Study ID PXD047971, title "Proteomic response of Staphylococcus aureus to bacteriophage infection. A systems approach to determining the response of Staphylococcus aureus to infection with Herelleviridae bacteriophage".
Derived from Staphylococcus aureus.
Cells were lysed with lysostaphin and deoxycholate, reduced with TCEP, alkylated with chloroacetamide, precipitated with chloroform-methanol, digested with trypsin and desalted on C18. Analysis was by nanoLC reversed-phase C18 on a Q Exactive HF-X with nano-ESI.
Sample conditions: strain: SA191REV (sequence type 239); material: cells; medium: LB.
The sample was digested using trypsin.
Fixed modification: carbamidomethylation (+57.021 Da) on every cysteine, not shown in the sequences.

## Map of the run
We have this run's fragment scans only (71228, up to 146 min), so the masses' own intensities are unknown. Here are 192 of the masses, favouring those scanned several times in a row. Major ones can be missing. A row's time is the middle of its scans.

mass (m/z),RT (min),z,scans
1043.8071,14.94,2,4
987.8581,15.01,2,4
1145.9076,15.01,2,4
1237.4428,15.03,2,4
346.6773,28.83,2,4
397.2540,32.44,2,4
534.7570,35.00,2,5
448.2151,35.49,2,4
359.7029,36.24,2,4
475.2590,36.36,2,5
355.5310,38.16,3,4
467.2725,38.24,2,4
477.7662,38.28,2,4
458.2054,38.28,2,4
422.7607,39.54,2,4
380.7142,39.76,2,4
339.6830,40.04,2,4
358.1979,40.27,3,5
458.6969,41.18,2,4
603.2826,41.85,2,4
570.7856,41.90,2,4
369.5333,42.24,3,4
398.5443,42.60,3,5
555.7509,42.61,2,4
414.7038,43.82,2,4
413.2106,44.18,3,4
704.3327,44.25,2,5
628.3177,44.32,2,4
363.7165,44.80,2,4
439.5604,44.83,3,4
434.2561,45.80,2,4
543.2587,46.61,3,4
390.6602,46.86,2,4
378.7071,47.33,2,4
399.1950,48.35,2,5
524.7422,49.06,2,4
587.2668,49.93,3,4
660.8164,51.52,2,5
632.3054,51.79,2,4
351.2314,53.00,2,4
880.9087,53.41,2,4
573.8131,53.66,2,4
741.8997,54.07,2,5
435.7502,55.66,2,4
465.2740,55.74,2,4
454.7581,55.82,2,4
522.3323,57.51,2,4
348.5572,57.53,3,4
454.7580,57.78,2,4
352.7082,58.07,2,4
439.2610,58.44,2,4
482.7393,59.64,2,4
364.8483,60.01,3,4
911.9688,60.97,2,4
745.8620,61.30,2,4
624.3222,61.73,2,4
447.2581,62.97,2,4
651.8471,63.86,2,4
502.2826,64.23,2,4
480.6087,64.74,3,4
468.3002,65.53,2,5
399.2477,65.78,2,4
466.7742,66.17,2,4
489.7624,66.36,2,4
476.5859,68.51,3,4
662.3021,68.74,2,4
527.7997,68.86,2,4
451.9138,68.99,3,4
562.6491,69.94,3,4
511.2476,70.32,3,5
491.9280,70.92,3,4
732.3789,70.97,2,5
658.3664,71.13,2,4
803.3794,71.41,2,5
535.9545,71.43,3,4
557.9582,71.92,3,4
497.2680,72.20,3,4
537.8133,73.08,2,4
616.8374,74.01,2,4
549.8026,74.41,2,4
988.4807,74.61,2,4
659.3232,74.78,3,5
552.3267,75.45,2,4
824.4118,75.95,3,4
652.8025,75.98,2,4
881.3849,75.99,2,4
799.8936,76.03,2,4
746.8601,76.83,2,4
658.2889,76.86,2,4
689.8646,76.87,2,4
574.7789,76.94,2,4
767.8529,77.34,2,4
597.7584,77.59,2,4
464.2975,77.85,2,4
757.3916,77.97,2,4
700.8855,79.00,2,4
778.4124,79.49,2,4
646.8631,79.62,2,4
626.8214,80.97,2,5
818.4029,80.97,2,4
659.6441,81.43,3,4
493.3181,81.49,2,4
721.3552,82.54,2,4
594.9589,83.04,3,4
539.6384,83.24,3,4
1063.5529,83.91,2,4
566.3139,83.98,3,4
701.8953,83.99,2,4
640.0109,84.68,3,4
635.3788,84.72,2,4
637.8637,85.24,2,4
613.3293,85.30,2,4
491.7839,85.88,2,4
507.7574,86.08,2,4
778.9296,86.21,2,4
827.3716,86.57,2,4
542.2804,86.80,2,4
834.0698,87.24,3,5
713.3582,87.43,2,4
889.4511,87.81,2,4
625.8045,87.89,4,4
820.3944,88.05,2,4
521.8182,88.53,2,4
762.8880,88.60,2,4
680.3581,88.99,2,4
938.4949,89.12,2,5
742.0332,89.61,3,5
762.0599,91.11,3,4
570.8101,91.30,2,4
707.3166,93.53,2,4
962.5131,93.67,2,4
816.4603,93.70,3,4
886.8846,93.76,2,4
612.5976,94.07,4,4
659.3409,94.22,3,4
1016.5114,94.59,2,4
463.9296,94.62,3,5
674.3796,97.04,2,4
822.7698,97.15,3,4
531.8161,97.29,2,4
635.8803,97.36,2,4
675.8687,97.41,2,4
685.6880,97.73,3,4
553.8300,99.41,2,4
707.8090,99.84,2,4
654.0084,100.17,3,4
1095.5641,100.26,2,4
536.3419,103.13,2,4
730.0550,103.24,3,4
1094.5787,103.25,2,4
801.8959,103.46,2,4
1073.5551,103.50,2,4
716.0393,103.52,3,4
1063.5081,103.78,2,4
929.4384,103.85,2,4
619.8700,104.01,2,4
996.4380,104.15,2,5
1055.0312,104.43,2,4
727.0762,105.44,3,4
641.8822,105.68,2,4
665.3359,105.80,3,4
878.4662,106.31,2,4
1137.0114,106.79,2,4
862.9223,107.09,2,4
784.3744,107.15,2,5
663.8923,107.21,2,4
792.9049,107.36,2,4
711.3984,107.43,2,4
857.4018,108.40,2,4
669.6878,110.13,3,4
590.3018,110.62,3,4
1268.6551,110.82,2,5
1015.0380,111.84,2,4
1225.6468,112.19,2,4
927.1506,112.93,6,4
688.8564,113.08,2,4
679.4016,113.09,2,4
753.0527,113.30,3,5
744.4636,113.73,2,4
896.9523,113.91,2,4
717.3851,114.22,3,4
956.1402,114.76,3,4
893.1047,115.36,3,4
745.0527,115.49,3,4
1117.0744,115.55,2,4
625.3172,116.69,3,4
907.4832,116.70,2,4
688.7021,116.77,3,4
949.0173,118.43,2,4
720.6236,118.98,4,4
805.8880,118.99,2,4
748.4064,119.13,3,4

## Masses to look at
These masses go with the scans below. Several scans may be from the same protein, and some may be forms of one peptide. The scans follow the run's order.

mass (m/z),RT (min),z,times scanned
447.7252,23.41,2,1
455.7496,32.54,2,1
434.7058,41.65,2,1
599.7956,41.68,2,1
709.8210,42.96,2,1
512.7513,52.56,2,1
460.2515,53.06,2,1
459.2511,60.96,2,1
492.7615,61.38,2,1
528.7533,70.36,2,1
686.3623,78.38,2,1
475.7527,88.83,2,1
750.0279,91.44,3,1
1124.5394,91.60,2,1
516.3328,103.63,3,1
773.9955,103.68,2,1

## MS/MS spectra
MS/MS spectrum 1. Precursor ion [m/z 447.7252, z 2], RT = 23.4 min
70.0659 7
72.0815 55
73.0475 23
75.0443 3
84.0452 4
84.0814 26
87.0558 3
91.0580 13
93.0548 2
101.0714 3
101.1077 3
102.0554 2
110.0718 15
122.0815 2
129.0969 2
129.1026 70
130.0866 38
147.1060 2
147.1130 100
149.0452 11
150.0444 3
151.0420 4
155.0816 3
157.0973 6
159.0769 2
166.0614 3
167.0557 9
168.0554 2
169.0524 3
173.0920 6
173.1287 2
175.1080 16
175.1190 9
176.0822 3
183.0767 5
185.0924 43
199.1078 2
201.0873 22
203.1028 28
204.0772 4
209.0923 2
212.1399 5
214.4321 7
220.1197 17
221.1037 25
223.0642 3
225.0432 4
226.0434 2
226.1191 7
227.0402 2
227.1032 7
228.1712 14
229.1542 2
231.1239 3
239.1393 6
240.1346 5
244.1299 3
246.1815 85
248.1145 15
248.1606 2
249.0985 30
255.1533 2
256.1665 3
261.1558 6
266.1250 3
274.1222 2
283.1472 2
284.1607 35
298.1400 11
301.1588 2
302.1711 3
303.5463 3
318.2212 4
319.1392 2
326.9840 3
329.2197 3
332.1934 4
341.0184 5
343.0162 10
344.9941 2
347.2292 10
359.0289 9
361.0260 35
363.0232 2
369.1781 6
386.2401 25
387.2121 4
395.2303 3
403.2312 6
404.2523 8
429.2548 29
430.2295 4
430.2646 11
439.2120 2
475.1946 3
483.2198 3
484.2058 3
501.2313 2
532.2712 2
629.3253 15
Best match: QHPEAANK (high, 99%)
From: Thiol-disulfide oxidoreductase (D7S40_13410, A0A641A4J5)
Fragment assignments: 70.07: immonium P, 84.05: immonium E-H2O, 84.08: immonium K-NH3, 87.06: immonium N, 101.07: a(1), 101.11: immonium K, 102.06: immonium E, 110.07: immonium H, 129.10: y(1)-H2O, 130.09: y(1)-NH3, 147.11: y(1), 244.13: y(2)-NH3, 248.11: b(2)-H2O, 249.10: b(2)-NH3, 261.16: y(2), 266.13: b(2), 298.14: PEA internal, 332.19: y(3), 369.18: PEAA internal, 403.23: y(4), 439.21: parent-NH3^2, 475.19: b(4)-NH3, 483.22: PEAAN internal, 532.27: y(5), 629.33: y(6)

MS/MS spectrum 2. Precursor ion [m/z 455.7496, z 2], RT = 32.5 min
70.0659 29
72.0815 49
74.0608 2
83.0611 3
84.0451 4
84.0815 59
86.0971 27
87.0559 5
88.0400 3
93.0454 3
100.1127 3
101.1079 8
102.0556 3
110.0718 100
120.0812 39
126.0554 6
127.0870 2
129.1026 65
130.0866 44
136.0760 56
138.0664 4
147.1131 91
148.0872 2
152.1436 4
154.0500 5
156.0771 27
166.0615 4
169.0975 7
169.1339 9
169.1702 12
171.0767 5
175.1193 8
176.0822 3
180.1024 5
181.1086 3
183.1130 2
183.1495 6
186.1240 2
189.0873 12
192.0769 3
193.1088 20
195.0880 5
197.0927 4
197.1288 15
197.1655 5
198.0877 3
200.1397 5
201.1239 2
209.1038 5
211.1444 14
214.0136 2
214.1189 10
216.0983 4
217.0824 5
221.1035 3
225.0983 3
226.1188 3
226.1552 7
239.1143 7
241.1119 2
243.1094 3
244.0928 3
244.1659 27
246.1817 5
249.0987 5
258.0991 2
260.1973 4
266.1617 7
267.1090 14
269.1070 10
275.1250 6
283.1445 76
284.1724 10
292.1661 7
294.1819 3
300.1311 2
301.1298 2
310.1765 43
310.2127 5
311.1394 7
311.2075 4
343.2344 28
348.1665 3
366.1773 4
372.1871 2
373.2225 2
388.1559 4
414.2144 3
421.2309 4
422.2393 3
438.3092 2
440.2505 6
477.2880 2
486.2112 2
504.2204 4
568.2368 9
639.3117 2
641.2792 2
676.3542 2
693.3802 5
Best match: unassigned

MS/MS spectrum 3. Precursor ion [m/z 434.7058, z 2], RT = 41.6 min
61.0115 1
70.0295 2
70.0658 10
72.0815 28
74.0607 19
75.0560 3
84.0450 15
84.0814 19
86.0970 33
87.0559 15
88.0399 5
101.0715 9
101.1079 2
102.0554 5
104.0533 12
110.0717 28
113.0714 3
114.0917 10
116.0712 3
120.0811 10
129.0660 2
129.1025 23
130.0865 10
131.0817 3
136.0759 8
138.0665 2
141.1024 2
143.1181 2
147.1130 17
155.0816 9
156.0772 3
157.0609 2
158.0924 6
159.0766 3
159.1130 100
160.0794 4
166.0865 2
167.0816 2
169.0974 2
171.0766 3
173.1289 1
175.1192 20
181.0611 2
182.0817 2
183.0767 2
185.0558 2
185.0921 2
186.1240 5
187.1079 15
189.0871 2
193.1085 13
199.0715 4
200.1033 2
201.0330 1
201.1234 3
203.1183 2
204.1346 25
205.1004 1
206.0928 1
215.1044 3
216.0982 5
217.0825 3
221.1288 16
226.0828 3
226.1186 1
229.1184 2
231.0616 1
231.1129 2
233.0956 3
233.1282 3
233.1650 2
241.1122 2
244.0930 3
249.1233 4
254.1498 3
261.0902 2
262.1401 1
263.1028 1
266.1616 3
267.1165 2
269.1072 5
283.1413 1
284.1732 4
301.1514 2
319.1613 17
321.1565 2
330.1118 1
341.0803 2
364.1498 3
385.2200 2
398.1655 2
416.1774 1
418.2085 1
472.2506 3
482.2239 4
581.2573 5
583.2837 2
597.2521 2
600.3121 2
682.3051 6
Best match: TGLDYGDK (high, 99%)
From: Bacterial low temperature requirement A family protein (BN1321_80072, A0A0U1MWN0)
Fragment assignments: 74.06: a(1), 84.08: immonium K-NH3, 86.10: immonium L/I, 88.04: immonium D, 101.11: immonium K, 129.10: y(1)-H2O, 130.09: y(1)-NH3, 131.08: a(2), 136.08: immonium Y, 147.11: y(1), 159.08: b(2), 254.15: b(3)-H2O, 262.14: y(2), 301.15: y(3)-H2O, 319.16: y(3), 482.22: y(4), 597.25: y(5)

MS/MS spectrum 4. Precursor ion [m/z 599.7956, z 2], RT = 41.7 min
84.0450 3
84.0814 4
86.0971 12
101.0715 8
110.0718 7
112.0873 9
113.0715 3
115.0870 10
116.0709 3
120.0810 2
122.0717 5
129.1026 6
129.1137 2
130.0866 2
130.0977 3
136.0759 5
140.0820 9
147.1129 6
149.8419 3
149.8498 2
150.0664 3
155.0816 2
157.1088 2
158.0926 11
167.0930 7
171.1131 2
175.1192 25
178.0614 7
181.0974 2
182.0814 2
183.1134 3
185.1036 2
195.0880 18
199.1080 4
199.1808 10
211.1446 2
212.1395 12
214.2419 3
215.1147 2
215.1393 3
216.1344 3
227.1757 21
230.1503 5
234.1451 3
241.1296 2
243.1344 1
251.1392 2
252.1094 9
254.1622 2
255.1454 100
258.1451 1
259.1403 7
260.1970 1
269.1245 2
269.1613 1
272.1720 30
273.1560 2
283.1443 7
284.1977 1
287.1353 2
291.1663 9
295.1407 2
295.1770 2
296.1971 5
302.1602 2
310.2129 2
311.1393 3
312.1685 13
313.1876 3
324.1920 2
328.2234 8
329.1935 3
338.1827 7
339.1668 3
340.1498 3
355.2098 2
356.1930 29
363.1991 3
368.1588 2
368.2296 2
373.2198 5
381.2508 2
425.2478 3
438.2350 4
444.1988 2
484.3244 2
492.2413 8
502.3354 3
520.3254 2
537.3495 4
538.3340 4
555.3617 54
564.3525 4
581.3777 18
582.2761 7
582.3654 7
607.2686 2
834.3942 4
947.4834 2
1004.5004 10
Best match: GHGINIDESTR (high, 99%)
From: Hydrolase (NCTC5664_02149, A0A380E0D8)
Fragment assignments: 84.05: immonium E-H2O, 86.10: immonium L/I, 110.07: immonium H, 112.09: immonium R-NH3, 129.11: immonium R, 157.11: y(1)-H2O, 158.09: y(1)-NH3, 167.09: a(2), 175.12: y(1), 195.09: b(2), 252.11: b(3), 259.14: y(2)-NH3, 363.20: y(3), 492.24: y(4), 607.27: y(5), 834.39: y(7), 947.48: y(8), 1004.50: y(9)

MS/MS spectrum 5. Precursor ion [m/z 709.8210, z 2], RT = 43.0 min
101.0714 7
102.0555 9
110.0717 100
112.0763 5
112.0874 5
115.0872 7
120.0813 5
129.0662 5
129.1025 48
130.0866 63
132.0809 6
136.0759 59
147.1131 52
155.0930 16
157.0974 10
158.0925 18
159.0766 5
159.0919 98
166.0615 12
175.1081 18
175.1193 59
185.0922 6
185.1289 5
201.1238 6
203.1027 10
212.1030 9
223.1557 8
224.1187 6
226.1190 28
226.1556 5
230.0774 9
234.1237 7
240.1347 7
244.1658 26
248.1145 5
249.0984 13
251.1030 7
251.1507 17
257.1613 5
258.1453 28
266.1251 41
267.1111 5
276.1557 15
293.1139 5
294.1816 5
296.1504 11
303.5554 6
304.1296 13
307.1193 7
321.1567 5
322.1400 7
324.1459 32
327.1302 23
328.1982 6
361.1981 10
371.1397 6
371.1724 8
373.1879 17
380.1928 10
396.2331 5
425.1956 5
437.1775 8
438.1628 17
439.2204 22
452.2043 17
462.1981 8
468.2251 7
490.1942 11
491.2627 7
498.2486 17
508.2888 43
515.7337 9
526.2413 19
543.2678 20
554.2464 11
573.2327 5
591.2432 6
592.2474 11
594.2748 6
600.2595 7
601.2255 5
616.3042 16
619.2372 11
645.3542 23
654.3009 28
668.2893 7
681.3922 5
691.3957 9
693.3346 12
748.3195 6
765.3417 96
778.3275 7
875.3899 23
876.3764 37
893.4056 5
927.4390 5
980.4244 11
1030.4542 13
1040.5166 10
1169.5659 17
Best match: TTWHQPNDYEK (high, 99%)
From: Thiol-disulfide oxidoreductase (D7S40_13410, A0A641A4J5)
Fragment assignments: 101.07: immonium Q, 102.06: immonium E, 110.07: immonium H, 129.10: y(1)-H2O, 130.09: y(1)-NH3, 136.08: immonium Y, 147.11: y(1), 159.09: immonium W, 175.11: a(2), 185.09: b(2)-H2O, 203.10: b(2), 212.10: PN internal, 226.12: QP internal, 230.08: ND internal, 258.15: y(2)-H2O, 266.13: HQ internal, 276.16: y(2), 293.11: YE internal, 296.15: WH-CO internal, 324.15: WH internal, 327.13: PND internal, 371.17: b(3)-H2O, 425.20: TWH internal, 439.22: y(3), 452.20: WHQ internal, 490.19: PNDY internal, 498.25: a(4), 515.73: y(8)^2, 526.24: b(4), 554.25: y(4), 600.26: y(9)-NH3^2, 619.24: PNDYE internal, 654.30: b(5), 668.29: y(5), 748.32: y(6)-NH3, 765.34: y(6), 875.39: y(7)-H2O, 876.38: y(7)-NH3, 893.41: y(7), 980.42: b(8), 1030.45: y(8)

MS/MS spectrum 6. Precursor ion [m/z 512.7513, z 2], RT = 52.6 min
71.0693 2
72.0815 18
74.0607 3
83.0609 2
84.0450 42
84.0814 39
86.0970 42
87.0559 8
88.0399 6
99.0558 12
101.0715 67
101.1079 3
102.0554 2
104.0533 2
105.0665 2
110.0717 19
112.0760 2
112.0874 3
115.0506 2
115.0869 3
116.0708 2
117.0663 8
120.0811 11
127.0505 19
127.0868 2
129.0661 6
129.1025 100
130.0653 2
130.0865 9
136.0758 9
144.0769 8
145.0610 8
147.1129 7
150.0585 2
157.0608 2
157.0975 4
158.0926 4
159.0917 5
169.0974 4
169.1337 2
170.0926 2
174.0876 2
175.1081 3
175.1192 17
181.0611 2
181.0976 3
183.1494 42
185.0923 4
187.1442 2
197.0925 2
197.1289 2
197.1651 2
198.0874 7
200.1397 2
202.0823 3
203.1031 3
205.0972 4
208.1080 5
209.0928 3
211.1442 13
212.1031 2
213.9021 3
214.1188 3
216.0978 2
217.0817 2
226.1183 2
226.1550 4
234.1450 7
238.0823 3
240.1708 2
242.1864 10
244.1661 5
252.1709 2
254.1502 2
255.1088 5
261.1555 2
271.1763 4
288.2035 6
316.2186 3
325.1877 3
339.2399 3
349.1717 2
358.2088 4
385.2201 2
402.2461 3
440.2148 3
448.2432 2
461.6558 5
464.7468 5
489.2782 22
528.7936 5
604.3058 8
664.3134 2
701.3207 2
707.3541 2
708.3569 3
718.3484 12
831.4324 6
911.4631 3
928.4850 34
Best match: VNFTDVDSK (fairly high, 90%)
From: Hydrolase (NCTC5664_02149, A0A380E0D8)
Fragment assignments: 72.08: immonium V, 74.06: immonium T, 84.08: immonium K-NH3, 87.06: immonium N, 88.04: immonium D, 101.11: immonium K, 120.08: immonium F, 129.10: y(1)-H2O, 130.09: y(1)-NH3, 147.11: y(1), 197.09: b(2)-NH3, 214.12: b(2), 234.15: y(2), 349.17: y(3), 448.24: y(4), 664.31: y(6)
Probably co-isolated: GSQPLKPLNDSNLR (3+, m/z 513.61): 145.06: b(2), 175.12: y(1), 288.20: y(2), 402.25: y(3), 489.28: y(4), 604.31: y(5), 718.35: y(6), 831.43: y(7), 928.49: y(8)

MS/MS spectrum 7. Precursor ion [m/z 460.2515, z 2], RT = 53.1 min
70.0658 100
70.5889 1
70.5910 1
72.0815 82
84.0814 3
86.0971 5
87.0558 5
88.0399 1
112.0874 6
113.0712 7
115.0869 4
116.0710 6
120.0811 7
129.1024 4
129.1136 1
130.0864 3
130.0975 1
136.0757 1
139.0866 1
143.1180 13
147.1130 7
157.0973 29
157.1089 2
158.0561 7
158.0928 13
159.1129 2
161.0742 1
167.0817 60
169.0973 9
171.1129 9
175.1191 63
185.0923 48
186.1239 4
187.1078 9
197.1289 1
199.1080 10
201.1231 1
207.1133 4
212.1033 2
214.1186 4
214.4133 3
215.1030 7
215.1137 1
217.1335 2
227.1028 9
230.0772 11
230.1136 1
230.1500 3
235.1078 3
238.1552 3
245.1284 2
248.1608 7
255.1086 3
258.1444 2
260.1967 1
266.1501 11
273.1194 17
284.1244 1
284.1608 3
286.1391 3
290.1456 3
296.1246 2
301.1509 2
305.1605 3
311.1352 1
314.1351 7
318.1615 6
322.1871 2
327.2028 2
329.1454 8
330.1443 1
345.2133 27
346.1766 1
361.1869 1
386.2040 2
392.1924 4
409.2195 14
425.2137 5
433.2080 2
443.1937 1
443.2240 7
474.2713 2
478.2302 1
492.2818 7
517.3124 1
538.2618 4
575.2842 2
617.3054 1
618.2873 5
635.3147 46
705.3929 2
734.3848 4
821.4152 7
Best match: VDNVFPTK (medium, 80%)
From: PTS system glucose-specific EIIA component (crr, Q93P61), if the peptide is right
Fragment assignments: 70.07: immonium P, 72.08: immonium V, 84.08: immonium K-NH3, 87.06: immonium N, 88.04: immonium D, 120.08: immonium F, 129.10: y(1)-H2O, 130.09: y(1)-NH3, 147.11: y(1), 187.11: a(2), 215.10: b(2), 230.15: y(2)-H2O, 248.16: y(2), 301.15: a(3), 311.14: b(3)-H2O, 327.20: y(3)-H2O, 329.15: b(3), 345.21: y(3), 346.18: FPT internal, 361.19: NVF internal, 474.27: y(4)-H2O, 492.28: y(4), 575.28: b(5), 705.39: y(6)

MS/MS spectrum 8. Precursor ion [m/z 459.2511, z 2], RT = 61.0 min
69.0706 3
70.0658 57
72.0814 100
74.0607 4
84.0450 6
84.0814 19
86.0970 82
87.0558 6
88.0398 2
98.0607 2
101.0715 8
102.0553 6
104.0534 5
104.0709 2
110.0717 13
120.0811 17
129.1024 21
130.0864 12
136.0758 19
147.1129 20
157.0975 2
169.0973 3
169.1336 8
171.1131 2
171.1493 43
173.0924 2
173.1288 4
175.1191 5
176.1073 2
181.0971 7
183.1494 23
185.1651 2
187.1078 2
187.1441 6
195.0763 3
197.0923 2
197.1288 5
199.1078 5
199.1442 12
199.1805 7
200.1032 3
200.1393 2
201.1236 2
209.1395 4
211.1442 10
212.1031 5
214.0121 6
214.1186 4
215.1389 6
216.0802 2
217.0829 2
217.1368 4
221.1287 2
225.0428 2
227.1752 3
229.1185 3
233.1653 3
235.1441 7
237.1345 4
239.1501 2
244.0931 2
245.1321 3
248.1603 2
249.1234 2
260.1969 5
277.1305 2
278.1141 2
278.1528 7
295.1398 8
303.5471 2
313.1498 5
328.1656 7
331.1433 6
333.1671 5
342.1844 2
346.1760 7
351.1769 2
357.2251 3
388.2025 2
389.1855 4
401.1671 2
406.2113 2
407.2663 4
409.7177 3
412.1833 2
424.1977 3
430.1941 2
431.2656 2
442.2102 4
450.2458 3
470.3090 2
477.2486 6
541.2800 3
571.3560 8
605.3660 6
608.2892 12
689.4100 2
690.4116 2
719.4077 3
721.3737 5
Best match: VPLMAQMK (high, 99%)
From: Probable nitrate transporter NarT (narT, Q99RP1)
Fragment assignments: 70.07: immonium P, 72.08: immonium V, 84.05: immonium Q-NH3, 84.08: immonium K-NH3, 86.10: immonium L/I, 101.07: immonium Q, 104.05: immonium M, 129.10: y(1)-H2O, 130.09: y(1)-NH3, 147.11: y(1), 169.13: a(2), 183.15: PL-CO internal, 197.13: b(2), 200.10: AQ internal, 211.14: PL internal, 217.14: LM-CO internal, 245.13: LM internal, 278.15: y(2), 331.14: MAQ internal, 342.18: PLM internal, 388.20: y(3)-H2O, 389.19: y(3)-NH3, 406.21: y(3), 409.72: y(7)^2, 450.25: parent-H2O^2, 477.25: y(4), 541.28: PLMAQ internal, 608.29: y(5), 721.37: y(6)

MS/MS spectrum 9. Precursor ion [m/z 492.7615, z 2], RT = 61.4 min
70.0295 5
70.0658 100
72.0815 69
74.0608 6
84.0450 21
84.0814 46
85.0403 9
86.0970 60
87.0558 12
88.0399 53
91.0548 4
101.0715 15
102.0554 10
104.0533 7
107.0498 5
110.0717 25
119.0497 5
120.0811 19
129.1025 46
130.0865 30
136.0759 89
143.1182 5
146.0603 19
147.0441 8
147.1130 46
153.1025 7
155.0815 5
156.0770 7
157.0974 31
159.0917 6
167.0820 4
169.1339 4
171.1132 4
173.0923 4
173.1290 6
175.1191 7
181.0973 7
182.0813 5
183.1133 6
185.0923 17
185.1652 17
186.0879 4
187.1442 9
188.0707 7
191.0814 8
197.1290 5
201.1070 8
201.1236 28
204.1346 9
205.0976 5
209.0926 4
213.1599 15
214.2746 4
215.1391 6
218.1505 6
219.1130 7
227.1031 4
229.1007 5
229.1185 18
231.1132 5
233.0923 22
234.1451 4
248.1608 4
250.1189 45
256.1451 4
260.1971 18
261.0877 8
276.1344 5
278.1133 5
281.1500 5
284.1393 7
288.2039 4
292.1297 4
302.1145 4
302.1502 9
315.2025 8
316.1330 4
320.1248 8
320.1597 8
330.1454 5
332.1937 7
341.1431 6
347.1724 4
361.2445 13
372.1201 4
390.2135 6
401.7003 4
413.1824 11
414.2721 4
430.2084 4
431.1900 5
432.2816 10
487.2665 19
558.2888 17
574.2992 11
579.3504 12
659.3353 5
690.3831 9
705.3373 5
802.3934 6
Best match: NYQFATLK (high, 99%)
From: Thiol-disulfide oxidoreductase (D7S40_13410, A0A641A4J5)
Fragment assignments: 74.06: immonium T, 84.05: immonium Q-NH3, 84.08: immonium K-NH3, 86.10: immonium L/I, 87.06: a(1), 101.07: immonium Q, 120.08: immonium F, 129.10: y(1)-H2O, 130.09: y(1)-NH3, 136.08: immonium Y, 147.11: y(1), 250.12: a(2), 260.20: y(2), 261.09: b(2)-NH3, 278.11: b(2), 302.15: FAT-H2O internal, 320.16: FAT internal, 347.17: QFA internal, 361.24: y(3), 414.27: y(4)-H2O, 432.28: y(4), 579.35: y(5), 690.38: y(6)-NH3

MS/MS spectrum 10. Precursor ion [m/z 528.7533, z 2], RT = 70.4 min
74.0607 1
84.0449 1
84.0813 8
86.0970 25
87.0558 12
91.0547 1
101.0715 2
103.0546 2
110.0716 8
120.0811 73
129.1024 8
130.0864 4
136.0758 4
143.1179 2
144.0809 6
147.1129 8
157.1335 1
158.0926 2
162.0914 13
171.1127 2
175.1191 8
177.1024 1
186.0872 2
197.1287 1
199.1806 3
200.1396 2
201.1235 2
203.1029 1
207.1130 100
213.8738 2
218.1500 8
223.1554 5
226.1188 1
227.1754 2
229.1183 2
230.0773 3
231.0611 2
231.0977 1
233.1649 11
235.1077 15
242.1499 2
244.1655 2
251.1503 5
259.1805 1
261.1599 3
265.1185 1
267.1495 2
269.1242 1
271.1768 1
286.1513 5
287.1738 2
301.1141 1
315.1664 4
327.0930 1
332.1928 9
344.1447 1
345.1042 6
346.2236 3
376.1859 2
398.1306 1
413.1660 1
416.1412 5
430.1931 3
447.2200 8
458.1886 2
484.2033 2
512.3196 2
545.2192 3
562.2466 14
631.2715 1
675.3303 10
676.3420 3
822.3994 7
Best match: SFFLDDNAK (high, 99%)
From: Thiol-disulfide oxidoreductase (D7S40_13410, A0A641A4J5)
Fragment assignments: 84.08: immonium K-NH3, 86.10: immonium L/I, 87.06: immonium N, 120.08: immonium F, 129.10: y(1)-H2O, 130.09: y(1)-NH3, 147.11: y(1), 158.09: NA-CO internal, 186.09: NA internal, 200.14: y(2)-H2O, 201.12: y(2)-NH3, 207.11: a(2), 218.15: y(2), 229.12: LD internal, 230.08: DN internal, 231.06: DD internal, 233.16: FL-CO internal, 235.11: b(2), 261.16: FL internal, 301.11: DNA internal, 315.17: y(3)-NH3, 332.19: y(3), 344.14: LDD internal, 345.10: DDN internal, 376.19: FLD internal, 416.14: DDNA internal, 430.19: y(4)-NH3, 447.22: y(4), 458.19: LDDN internal, 545.22: y(5)-NH3, 562.25: y(5), 675.33: y(6), 822.40: y(7)

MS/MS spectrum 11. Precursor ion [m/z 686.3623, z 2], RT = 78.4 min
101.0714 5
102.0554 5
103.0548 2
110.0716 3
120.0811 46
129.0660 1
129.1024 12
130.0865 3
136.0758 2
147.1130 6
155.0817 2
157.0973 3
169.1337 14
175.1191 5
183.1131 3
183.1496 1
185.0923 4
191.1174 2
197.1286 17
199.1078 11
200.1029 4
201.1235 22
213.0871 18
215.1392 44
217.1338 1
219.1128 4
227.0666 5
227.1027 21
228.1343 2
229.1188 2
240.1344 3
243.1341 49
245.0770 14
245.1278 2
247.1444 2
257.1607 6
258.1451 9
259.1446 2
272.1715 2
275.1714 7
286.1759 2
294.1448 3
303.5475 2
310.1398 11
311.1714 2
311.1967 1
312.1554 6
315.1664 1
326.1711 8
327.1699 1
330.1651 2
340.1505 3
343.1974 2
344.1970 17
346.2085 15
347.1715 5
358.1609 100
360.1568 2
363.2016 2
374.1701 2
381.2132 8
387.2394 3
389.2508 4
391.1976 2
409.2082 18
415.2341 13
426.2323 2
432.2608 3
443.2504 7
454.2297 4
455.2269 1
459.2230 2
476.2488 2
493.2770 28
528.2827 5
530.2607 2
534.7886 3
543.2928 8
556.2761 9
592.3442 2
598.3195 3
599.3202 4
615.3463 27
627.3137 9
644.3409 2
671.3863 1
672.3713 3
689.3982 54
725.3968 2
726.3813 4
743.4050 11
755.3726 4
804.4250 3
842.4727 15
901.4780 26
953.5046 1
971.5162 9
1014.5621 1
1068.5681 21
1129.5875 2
Best match: IEDIPDPVFAQK (high, 99%)
From: PTS system glucose-specific EIIA component (crr, Q93P61)
Fragment assignments: 101.07: immonium Q, 102.06: immonium E, 120.08: immonium F, 129.10: y(1)-H2O, 130.09: y(1)-NH3, 147.11: y(1), 169.13: PV-CO internal, 185.09: PD-CO internal, 191.12: FA-CO internal, 197.13: PV internal, 200.10: AQ internal, 201.12: DI-CO internal, 213.09: PD internal, 215.14: a(2), 219.11: FA internal, 227.07: ED-H2O internal, 229.12: DI internal, 243.13: b(2), 245.08: ED internal, 247.14: VF internal, 257.16: y(2)-H2O, 258.15: y(2)-NH3, 275.17: y(2), 310.14: PDP internal, 312.16: DPV internal, 326.17: DIP internal, 330.17: a(3), 340.15: b(3)-H2O, 344.20: PVF internal, 346.21: y(3), 347.17: FAQ internal, 358.16: b(3), 409.21: PDPV internal, 415.23: PVFA internal, 459.22: DPVF internal, 476.25: y(4)-NH3, 493.28: y(4), 543.29: PVFAQ internal, 556.28: PDPVF internal, 592.34: y(5), 627.31: PDPVFA internal, 672.37: y(6)-NH3, 689.40: y(6), 804.43: y(7), 901.48: y(8), 1014.56: y(9), 1129.59: y(10)

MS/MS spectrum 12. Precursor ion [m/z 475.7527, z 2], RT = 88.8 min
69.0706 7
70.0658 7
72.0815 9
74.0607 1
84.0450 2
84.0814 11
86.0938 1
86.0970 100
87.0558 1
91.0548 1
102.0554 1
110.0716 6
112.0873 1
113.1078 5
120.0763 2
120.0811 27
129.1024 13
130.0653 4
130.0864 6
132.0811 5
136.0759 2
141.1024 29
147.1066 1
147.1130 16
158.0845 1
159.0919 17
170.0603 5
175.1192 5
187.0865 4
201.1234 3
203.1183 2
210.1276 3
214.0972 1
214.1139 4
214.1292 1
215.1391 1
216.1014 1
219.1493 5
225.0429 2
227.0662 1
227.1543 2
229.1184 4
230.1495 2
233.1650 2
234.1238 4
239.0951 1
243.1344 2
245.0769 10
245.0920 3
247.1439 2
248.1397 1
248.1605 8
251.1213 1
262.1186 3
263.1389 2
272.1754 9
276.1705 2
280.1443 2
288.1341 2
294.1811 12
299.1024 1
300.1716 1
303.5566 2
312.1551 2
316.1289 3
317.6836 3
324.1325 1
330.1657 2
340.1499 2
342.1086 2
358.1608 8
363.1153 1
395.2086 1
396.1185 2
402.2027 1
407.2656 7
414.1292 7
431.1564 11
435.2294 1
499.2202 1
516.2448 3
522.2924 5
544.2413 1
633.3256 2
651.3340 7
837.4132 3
Best match: IWEDLFK (high, 99%)
From: Hydrolase (NCTC5664_02149, A0A380E0D8)
Fragment assignments: 84.05: immonium E-H2O, 84.08: immonium K-NH3, 86.10: immonium L/I, 102.06: immonium E, 120.08: immonium F, 129.10: y(1)-H2O, 130.09: y(1)-NH3, 147.11: y(1), 159.09: immonium W, 201.12: DL-CO internal, 227.07: ED-H2O internal, 229.12: DL internal, 245.08: ED internal, 272.18: a(2), 276.17: y(2)-H2O, 288.13: WE-CO internal, 294.18: y(2), 300.17: b(2), 316.13: WE internal, 340.15: EDL-H2O internal, 358.16: EDL internal, 407.27: y(3), 431.16: WED internal, 516.24: a(4), 522.29: y(4), 544.24: b(4), 633.33: y(5)-H2O, 651.33: y(5), 837.41: y(6)

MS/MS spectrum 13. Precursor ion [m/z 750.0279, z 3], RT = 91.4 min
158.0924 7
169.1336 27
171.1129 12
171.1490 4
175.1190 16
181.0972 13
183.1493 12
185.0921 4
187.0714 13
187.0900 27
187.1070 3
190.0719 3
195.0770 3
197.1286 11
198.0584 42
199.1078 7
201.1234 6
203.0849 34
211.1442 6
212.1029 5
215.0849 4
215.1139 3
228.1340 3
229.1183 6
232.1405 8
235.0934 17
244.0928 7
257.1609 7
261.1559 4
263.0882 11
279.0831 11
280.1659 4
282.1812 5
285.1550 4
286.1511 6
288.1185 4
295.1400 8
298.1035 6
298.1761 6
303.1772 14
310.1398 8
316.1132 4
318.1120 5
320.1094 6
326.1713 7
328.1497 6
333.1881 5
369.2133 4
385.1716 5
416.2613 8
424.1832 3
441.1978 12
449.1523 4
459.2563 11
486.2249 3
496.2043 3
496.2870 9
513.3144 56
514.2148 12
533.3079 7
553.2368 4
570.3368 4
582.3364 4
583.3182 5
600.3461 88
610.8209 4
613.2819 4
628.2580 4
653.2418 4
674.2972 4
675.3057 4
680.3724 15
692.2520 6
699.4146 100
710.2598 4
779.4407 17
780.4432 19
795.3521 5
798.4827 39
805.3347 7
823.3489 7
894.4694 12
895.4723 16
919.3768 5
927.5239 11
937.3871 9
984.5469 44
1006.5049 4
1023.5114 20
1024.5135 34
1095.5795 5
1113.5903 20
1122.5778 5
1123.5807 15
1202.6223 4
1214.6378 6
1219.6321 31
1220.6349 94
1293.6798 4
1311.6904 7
Best match: MMGEGFGINPTEGEVVSPIAGR (high, 99%)
From: PTS system glucose-specific EIIA component (crr, Q93P61)
Fragment assignments: 158.09: y(1)-NH3, 171.11: GI internal, 175.12: y(1), 181.10: PT-H2O internal, 183.15: PI-CO internal, 185.09: SP internal, 187.07: GE internal, 187.11: VS internal, 199.11: PT internal, 201.12: EV-CO internal, 211.14: PI internal, 212.10: NP internal, 215.11: y(2)-NH3, 228.13: IN internal, 229.12: EV internal, 232.14: y(2), 235.09: a(2), 244.09: GEG internal, 257.16: y(5)^2, 263.09: b(2), 280.17: SPI-H2O internal, 282.18: PIA internal, 285.16: GIN internal, 286.15: y(3)-NH3, 288.12: TEG internal, 298.10: EGE-H2O internal, 298.18: SPI internal, 303.18: y(3), 310.14: PTE-H2O internal, 316.11: EGE internal, 318.11: MGE internal, 320.11: b(3), 328.15: PTE internal, 369.21: SPIA internal, 385.17: PTEG internal, 416.26: y(4), 449.15: b(4), 496.29: y(5)-NH3, 513.31: y(5), 514.21: PTEGE internal, 582.34: y(6)-H2O, 583.32: y(6)-NH3, 600.35: y(6), 613.28: PTEGEV internal, 653.24: b(6), 692.25: b(7)-H2O, 699.41: y(7), 710.26: b(7), 795.35: a(8), 798.48: y(8), 805.33: b(8)-H2O, 823.35: b(8), 919.38: b(9)-H2O, 927.52: y(9), 937.39: b(9), 984.55: y(10), 1095.58: y(11)-H2O, 1113.59: y(11), 1214.64: y(12), 1293.68: y(13)-H2O, 1311.69: y(13)

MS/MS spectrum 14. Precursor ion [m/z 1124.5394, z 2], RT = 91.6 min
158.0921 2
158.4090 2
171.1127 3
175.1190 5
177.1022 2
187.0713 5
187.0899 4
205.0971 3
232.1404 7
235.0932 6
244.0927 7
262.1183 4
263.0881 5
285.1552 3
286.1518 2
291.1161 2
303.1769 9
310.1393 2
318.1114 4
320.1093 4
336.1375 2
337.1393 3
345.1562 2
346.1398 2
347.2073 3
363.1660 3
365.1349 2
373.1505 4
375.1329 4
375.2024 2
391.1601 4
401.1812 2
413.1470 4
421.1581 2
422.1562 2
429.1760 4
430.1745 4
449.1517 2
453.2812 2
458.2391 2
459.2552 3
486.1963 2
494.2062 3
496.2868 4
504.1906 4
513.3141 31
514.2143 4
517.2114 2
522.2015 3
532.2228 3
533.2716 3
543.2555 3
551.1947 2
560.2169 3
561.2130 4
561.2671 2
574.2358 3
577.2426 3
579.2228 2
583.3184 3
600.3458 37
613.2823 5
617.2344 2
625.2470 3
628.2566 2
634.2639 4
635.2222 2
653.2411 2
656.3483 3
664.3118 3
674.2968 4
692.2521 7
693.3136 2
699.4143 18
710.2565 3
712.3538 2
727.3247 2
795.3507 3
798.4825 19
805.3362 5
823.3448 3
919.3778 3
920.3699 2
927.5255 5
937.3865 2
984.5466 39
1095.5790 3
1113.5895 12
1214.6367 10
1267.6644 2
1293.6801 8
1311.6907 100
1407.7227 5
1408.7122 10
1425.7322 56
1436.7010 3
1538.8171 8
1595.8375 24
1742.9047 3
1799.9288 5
The same neutral mass as scan 13, in a different charge state and at about the same time. The peaks in common include scan 13's y(6), y(7), y(8), y(9), y(10), y(11), y(12) and y(13).
Best match: MMGEGFGINPTEGEVVSPIAGR (high, 99%)
From: PTS system glucose-specific EIIA component (crr, Q93P61)
Fragment assignments: 158.09: y(1)-NH3, 171.11: GI internal, 175.12: y(1), 177.10: GF-CO internal, 187.07: GE internal, 205.10: GF internal, 232.14: y(2), 235.09: a(2), 244.09: GEG internal, 262.12: GFG internal, 263.09: b(2), 285.16: GIN internal, 286.15: y(3)-NH3, 303.18: y(3), 318.11: MGE internal, 320.11: b(3), 375.13: MGEG internal, 375.20: GFGI internal, 391.16: GEGF internal, 421.16: a(4), 449.15: b(4), 496.29: y(5)-NH3, 513.31: y(5), 514.21: PTEGE internal, 583.32: y(6)-NH3, 600.35: y(6), 613.28: PTEGEV internal, 625.25: a(6), 653.24: b(6), 656.35: y(13)^2, 692.25: b(7)-H2O, 699.41: y(7), 710.26: b(7), 795.35: a(8), 798.48: y(8), 805.34: b(8)-H2O, 823.34: b(8), 919.38: b(9)-H2O, 920.37: b(9)-NH3, 927.53: y(9), 937.39: b(9), 984.55: y(10), 1095.58: y(11)-H2O, 1113.59: y(11), 1214.64: y(12), 1293.68: y(13)-H2O, 1311.69: y(13), 1407.72: y(14)-H2O, 1408.71: y(14)-NH3, 1425.73: y(14), 1538.82: y(15), 1595.84: y(16), 1742.90: y(17), 1799.93: y(18)

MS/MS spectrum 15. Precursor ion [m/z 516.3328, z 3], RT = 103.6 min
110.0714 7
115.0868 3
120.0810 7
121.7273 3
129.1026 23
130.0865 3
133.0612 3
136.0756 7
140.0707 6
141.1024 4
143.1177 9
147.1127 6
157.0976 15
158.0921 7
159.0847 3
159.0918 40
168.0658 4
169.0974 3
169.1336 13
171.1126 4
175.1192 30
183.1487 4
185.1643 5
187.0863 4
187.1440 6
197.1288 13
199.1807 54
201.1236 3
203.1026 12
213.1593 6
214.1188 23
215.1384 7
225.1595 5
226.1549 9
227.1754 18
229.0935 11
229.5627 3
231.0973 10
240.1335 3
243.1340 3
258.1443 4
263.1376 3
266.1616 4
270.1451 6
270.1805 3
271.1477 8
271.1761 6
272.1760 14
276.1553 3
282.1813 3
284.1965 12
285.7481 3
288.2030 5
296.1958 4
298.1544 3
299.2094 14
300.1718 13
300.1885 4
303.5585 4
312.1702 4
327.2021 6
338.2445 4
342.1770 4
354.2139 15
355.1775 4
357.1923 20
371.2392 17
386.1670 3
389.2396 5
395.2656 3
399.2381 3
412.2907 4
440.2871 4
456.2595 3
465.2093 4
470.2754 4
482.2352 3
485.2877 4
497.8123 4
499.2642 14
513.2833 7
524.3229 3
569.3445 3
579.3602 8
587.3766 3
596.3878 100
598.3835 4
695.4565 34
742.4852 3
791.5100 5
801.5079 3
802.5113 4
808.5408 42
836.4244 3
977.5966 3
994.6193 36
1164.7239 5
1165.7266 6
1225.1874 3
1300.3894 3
Best match: LLGVGLWLVPKPVR (low, 50%); LLGVGLWIVPKPVR (low, 50%)
Leucine and isoleucine cannot be told apart here.
From: Thiol-disulfide oxidoreductase (D7S40_13410, A0A641A4J5)
Fragment assignments for the first candidate: 129.10: GV-CO internal, 143.12: LG-CO internal, 157.10: GV internal, 158.09: y(1)-NH3, 159.09: immonium W, 169.13: VP-CO internal, 171.11: LG internal, 175.12: y(1), 185.16: LV-CO internal, 197.13: VP internal, 199.18: a(2), 213.16: LV internal, 214.12: GVG internal, 226.15: PK internal, 227.18: b(2), 270.18: LGV internal, 272.18: LW-CO internal, 284.20: b(3), 300.17: LW internal, 327.20: LGVG internal, 354.21: y(3)-NH3, 357.19: GLW internal, 371.24: y(3), 399.24: WLV internal, 412.29: a(5), 440.29: b(5), 456.26: VGLW internal, 470.28: GLWL internal, 497.81: y(8)^2, 579.36: y(5)-NH3, 596.39: y(5), 695.46: y(6), 791.51: y(7)-NH3, 808.54: y(7), 977.60: y(8)-NH3, 994.62: y(8), 1164.72: y(10), 1165.73: y(10)+i

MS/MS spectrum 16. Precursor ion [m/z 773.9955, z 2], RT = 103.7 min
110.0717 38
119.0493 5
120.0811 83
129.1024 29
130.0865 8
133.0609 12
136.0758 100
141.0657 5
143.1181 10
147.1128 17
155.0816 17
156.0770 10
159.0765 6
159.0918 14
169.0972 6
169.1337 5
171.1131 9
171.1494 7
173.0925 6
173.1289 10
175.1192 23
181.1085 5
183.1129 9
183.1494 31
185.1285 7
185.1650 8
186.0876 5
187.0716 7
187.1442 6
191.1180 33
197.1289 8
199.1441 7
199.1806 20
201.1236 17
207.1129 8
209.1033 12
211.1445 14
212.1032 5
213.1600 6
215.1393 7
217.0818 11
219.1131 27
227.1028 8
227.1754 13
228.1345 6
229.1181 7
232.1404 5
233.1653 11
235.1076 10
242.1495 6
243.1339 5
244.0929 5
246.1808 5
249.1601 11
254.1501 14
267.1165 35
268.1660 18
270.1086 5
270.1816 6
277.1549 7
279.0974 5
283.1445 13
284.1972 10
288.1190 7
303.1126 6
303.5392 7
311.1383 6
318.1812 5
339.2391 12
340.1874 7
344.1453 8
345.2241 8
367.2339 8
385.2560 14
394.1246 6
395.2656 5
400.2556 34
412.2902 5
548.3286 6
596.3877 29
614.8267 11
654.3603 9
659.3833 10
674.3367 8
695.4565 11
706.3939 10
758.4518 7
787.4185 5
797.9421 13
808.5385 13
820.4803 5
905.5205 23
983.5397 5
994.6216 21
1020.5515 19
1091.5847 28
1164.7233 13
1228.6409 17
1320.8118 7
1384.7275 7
Best match: LLGVGLWLVPKPVR (low, 45%); LLGVGLWIVPKPVR (low, 45%)
Leucine and isoleucine cannot be told apart here.
From: Thiol-disulfide oxidoreductase (D7S40_13410, A0A641A4J5)
Fragment assignments for the first candidate: 159.09: immonium W, 175.12: y(1), 199.18: a(2), 227.18: b(2), 284.20: b(3), 596.39: y(5), 695.46: y(6), 808.54: y(7), 994.62: y(8), 1164.72: y(10), 1320.81: y(12)

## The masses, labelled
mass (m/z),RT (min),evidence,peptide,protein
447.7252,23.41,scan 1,QHPEAANK,Thiol-disulfide oxidoreductase (A0A641A4J5)
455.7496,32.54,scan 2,no label,-
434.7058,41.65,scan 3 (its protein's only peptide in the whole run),TGLDYGDK,Bacterial low temperature requirement A family protein (A0A0U1MWN0) (rests on one peptide)
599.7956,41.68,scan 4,GHGINIDESTR,Hydrolase (A0A380E0D8)
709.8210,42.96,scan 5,TTWHQPNDYEK,Thiol-disulfide oxidoreductase (A0A641A4J5)
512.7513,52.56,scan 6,VNFTDVDSK,Hydrolase (A0A380E0D8)
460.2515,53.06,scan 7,VDNVFPTK (uncertain),"crr, if the peptide is right"
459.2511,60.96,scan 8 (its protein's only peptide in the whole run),VPLMAQMK,narT (rests on one peptide)
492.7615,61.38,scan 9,NYQFATLK,Thiol-disulfide oxidoreductase (A0A641A4J5)
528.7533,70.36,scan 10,SFFLDDNAK,Thiol-disulfide oxidoreductase (A0A641A4J5)
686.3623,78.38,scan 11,IEDIPDPVFAQK,crr
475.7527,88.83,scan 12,IWEDLFK,Hydrolase (A0A380E0D8)
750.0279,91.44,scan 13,MMGEGFGINPTEGEVVSPIAGR,crr
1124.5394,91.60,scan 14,MMGEGFGINPTEGEVVSPIAGR,crr
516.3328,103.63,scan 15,LLGVGLWLVPKPVR (I or L uncertain),Thiol-disulfide oxidoreductase (A0A641A4J5)
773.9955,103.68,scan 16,LLGVGLWLVPKPVR (I or L uncertain),Thiol-disulfide oxidoreductase (A0A641A4J5)

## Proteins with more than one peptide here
- Scans 1, 5, 9, 10, 15 and 16: 5 peptides of Thiol-disulfide oxidoreductase (D7S40_13410, A0A641A4J5). These scans cover residues 28-35, 45-52, 83-96 and 113-132 of its 137 residues.
- Scans 4, 6 and 12: 3 peptides of Hydrolase (NCTC5664_02149, A0A380E0D8). These scans cover residues 21-29, 66-76 and 291-297 of its 313 residues.
- Scans 11, 13 and 14: 2 peptides of PTS system glucose-specific EIIA component (crr, Q93P61). These scans cover residues 29-62 of its 166 residues. Scan 7 may belong here too.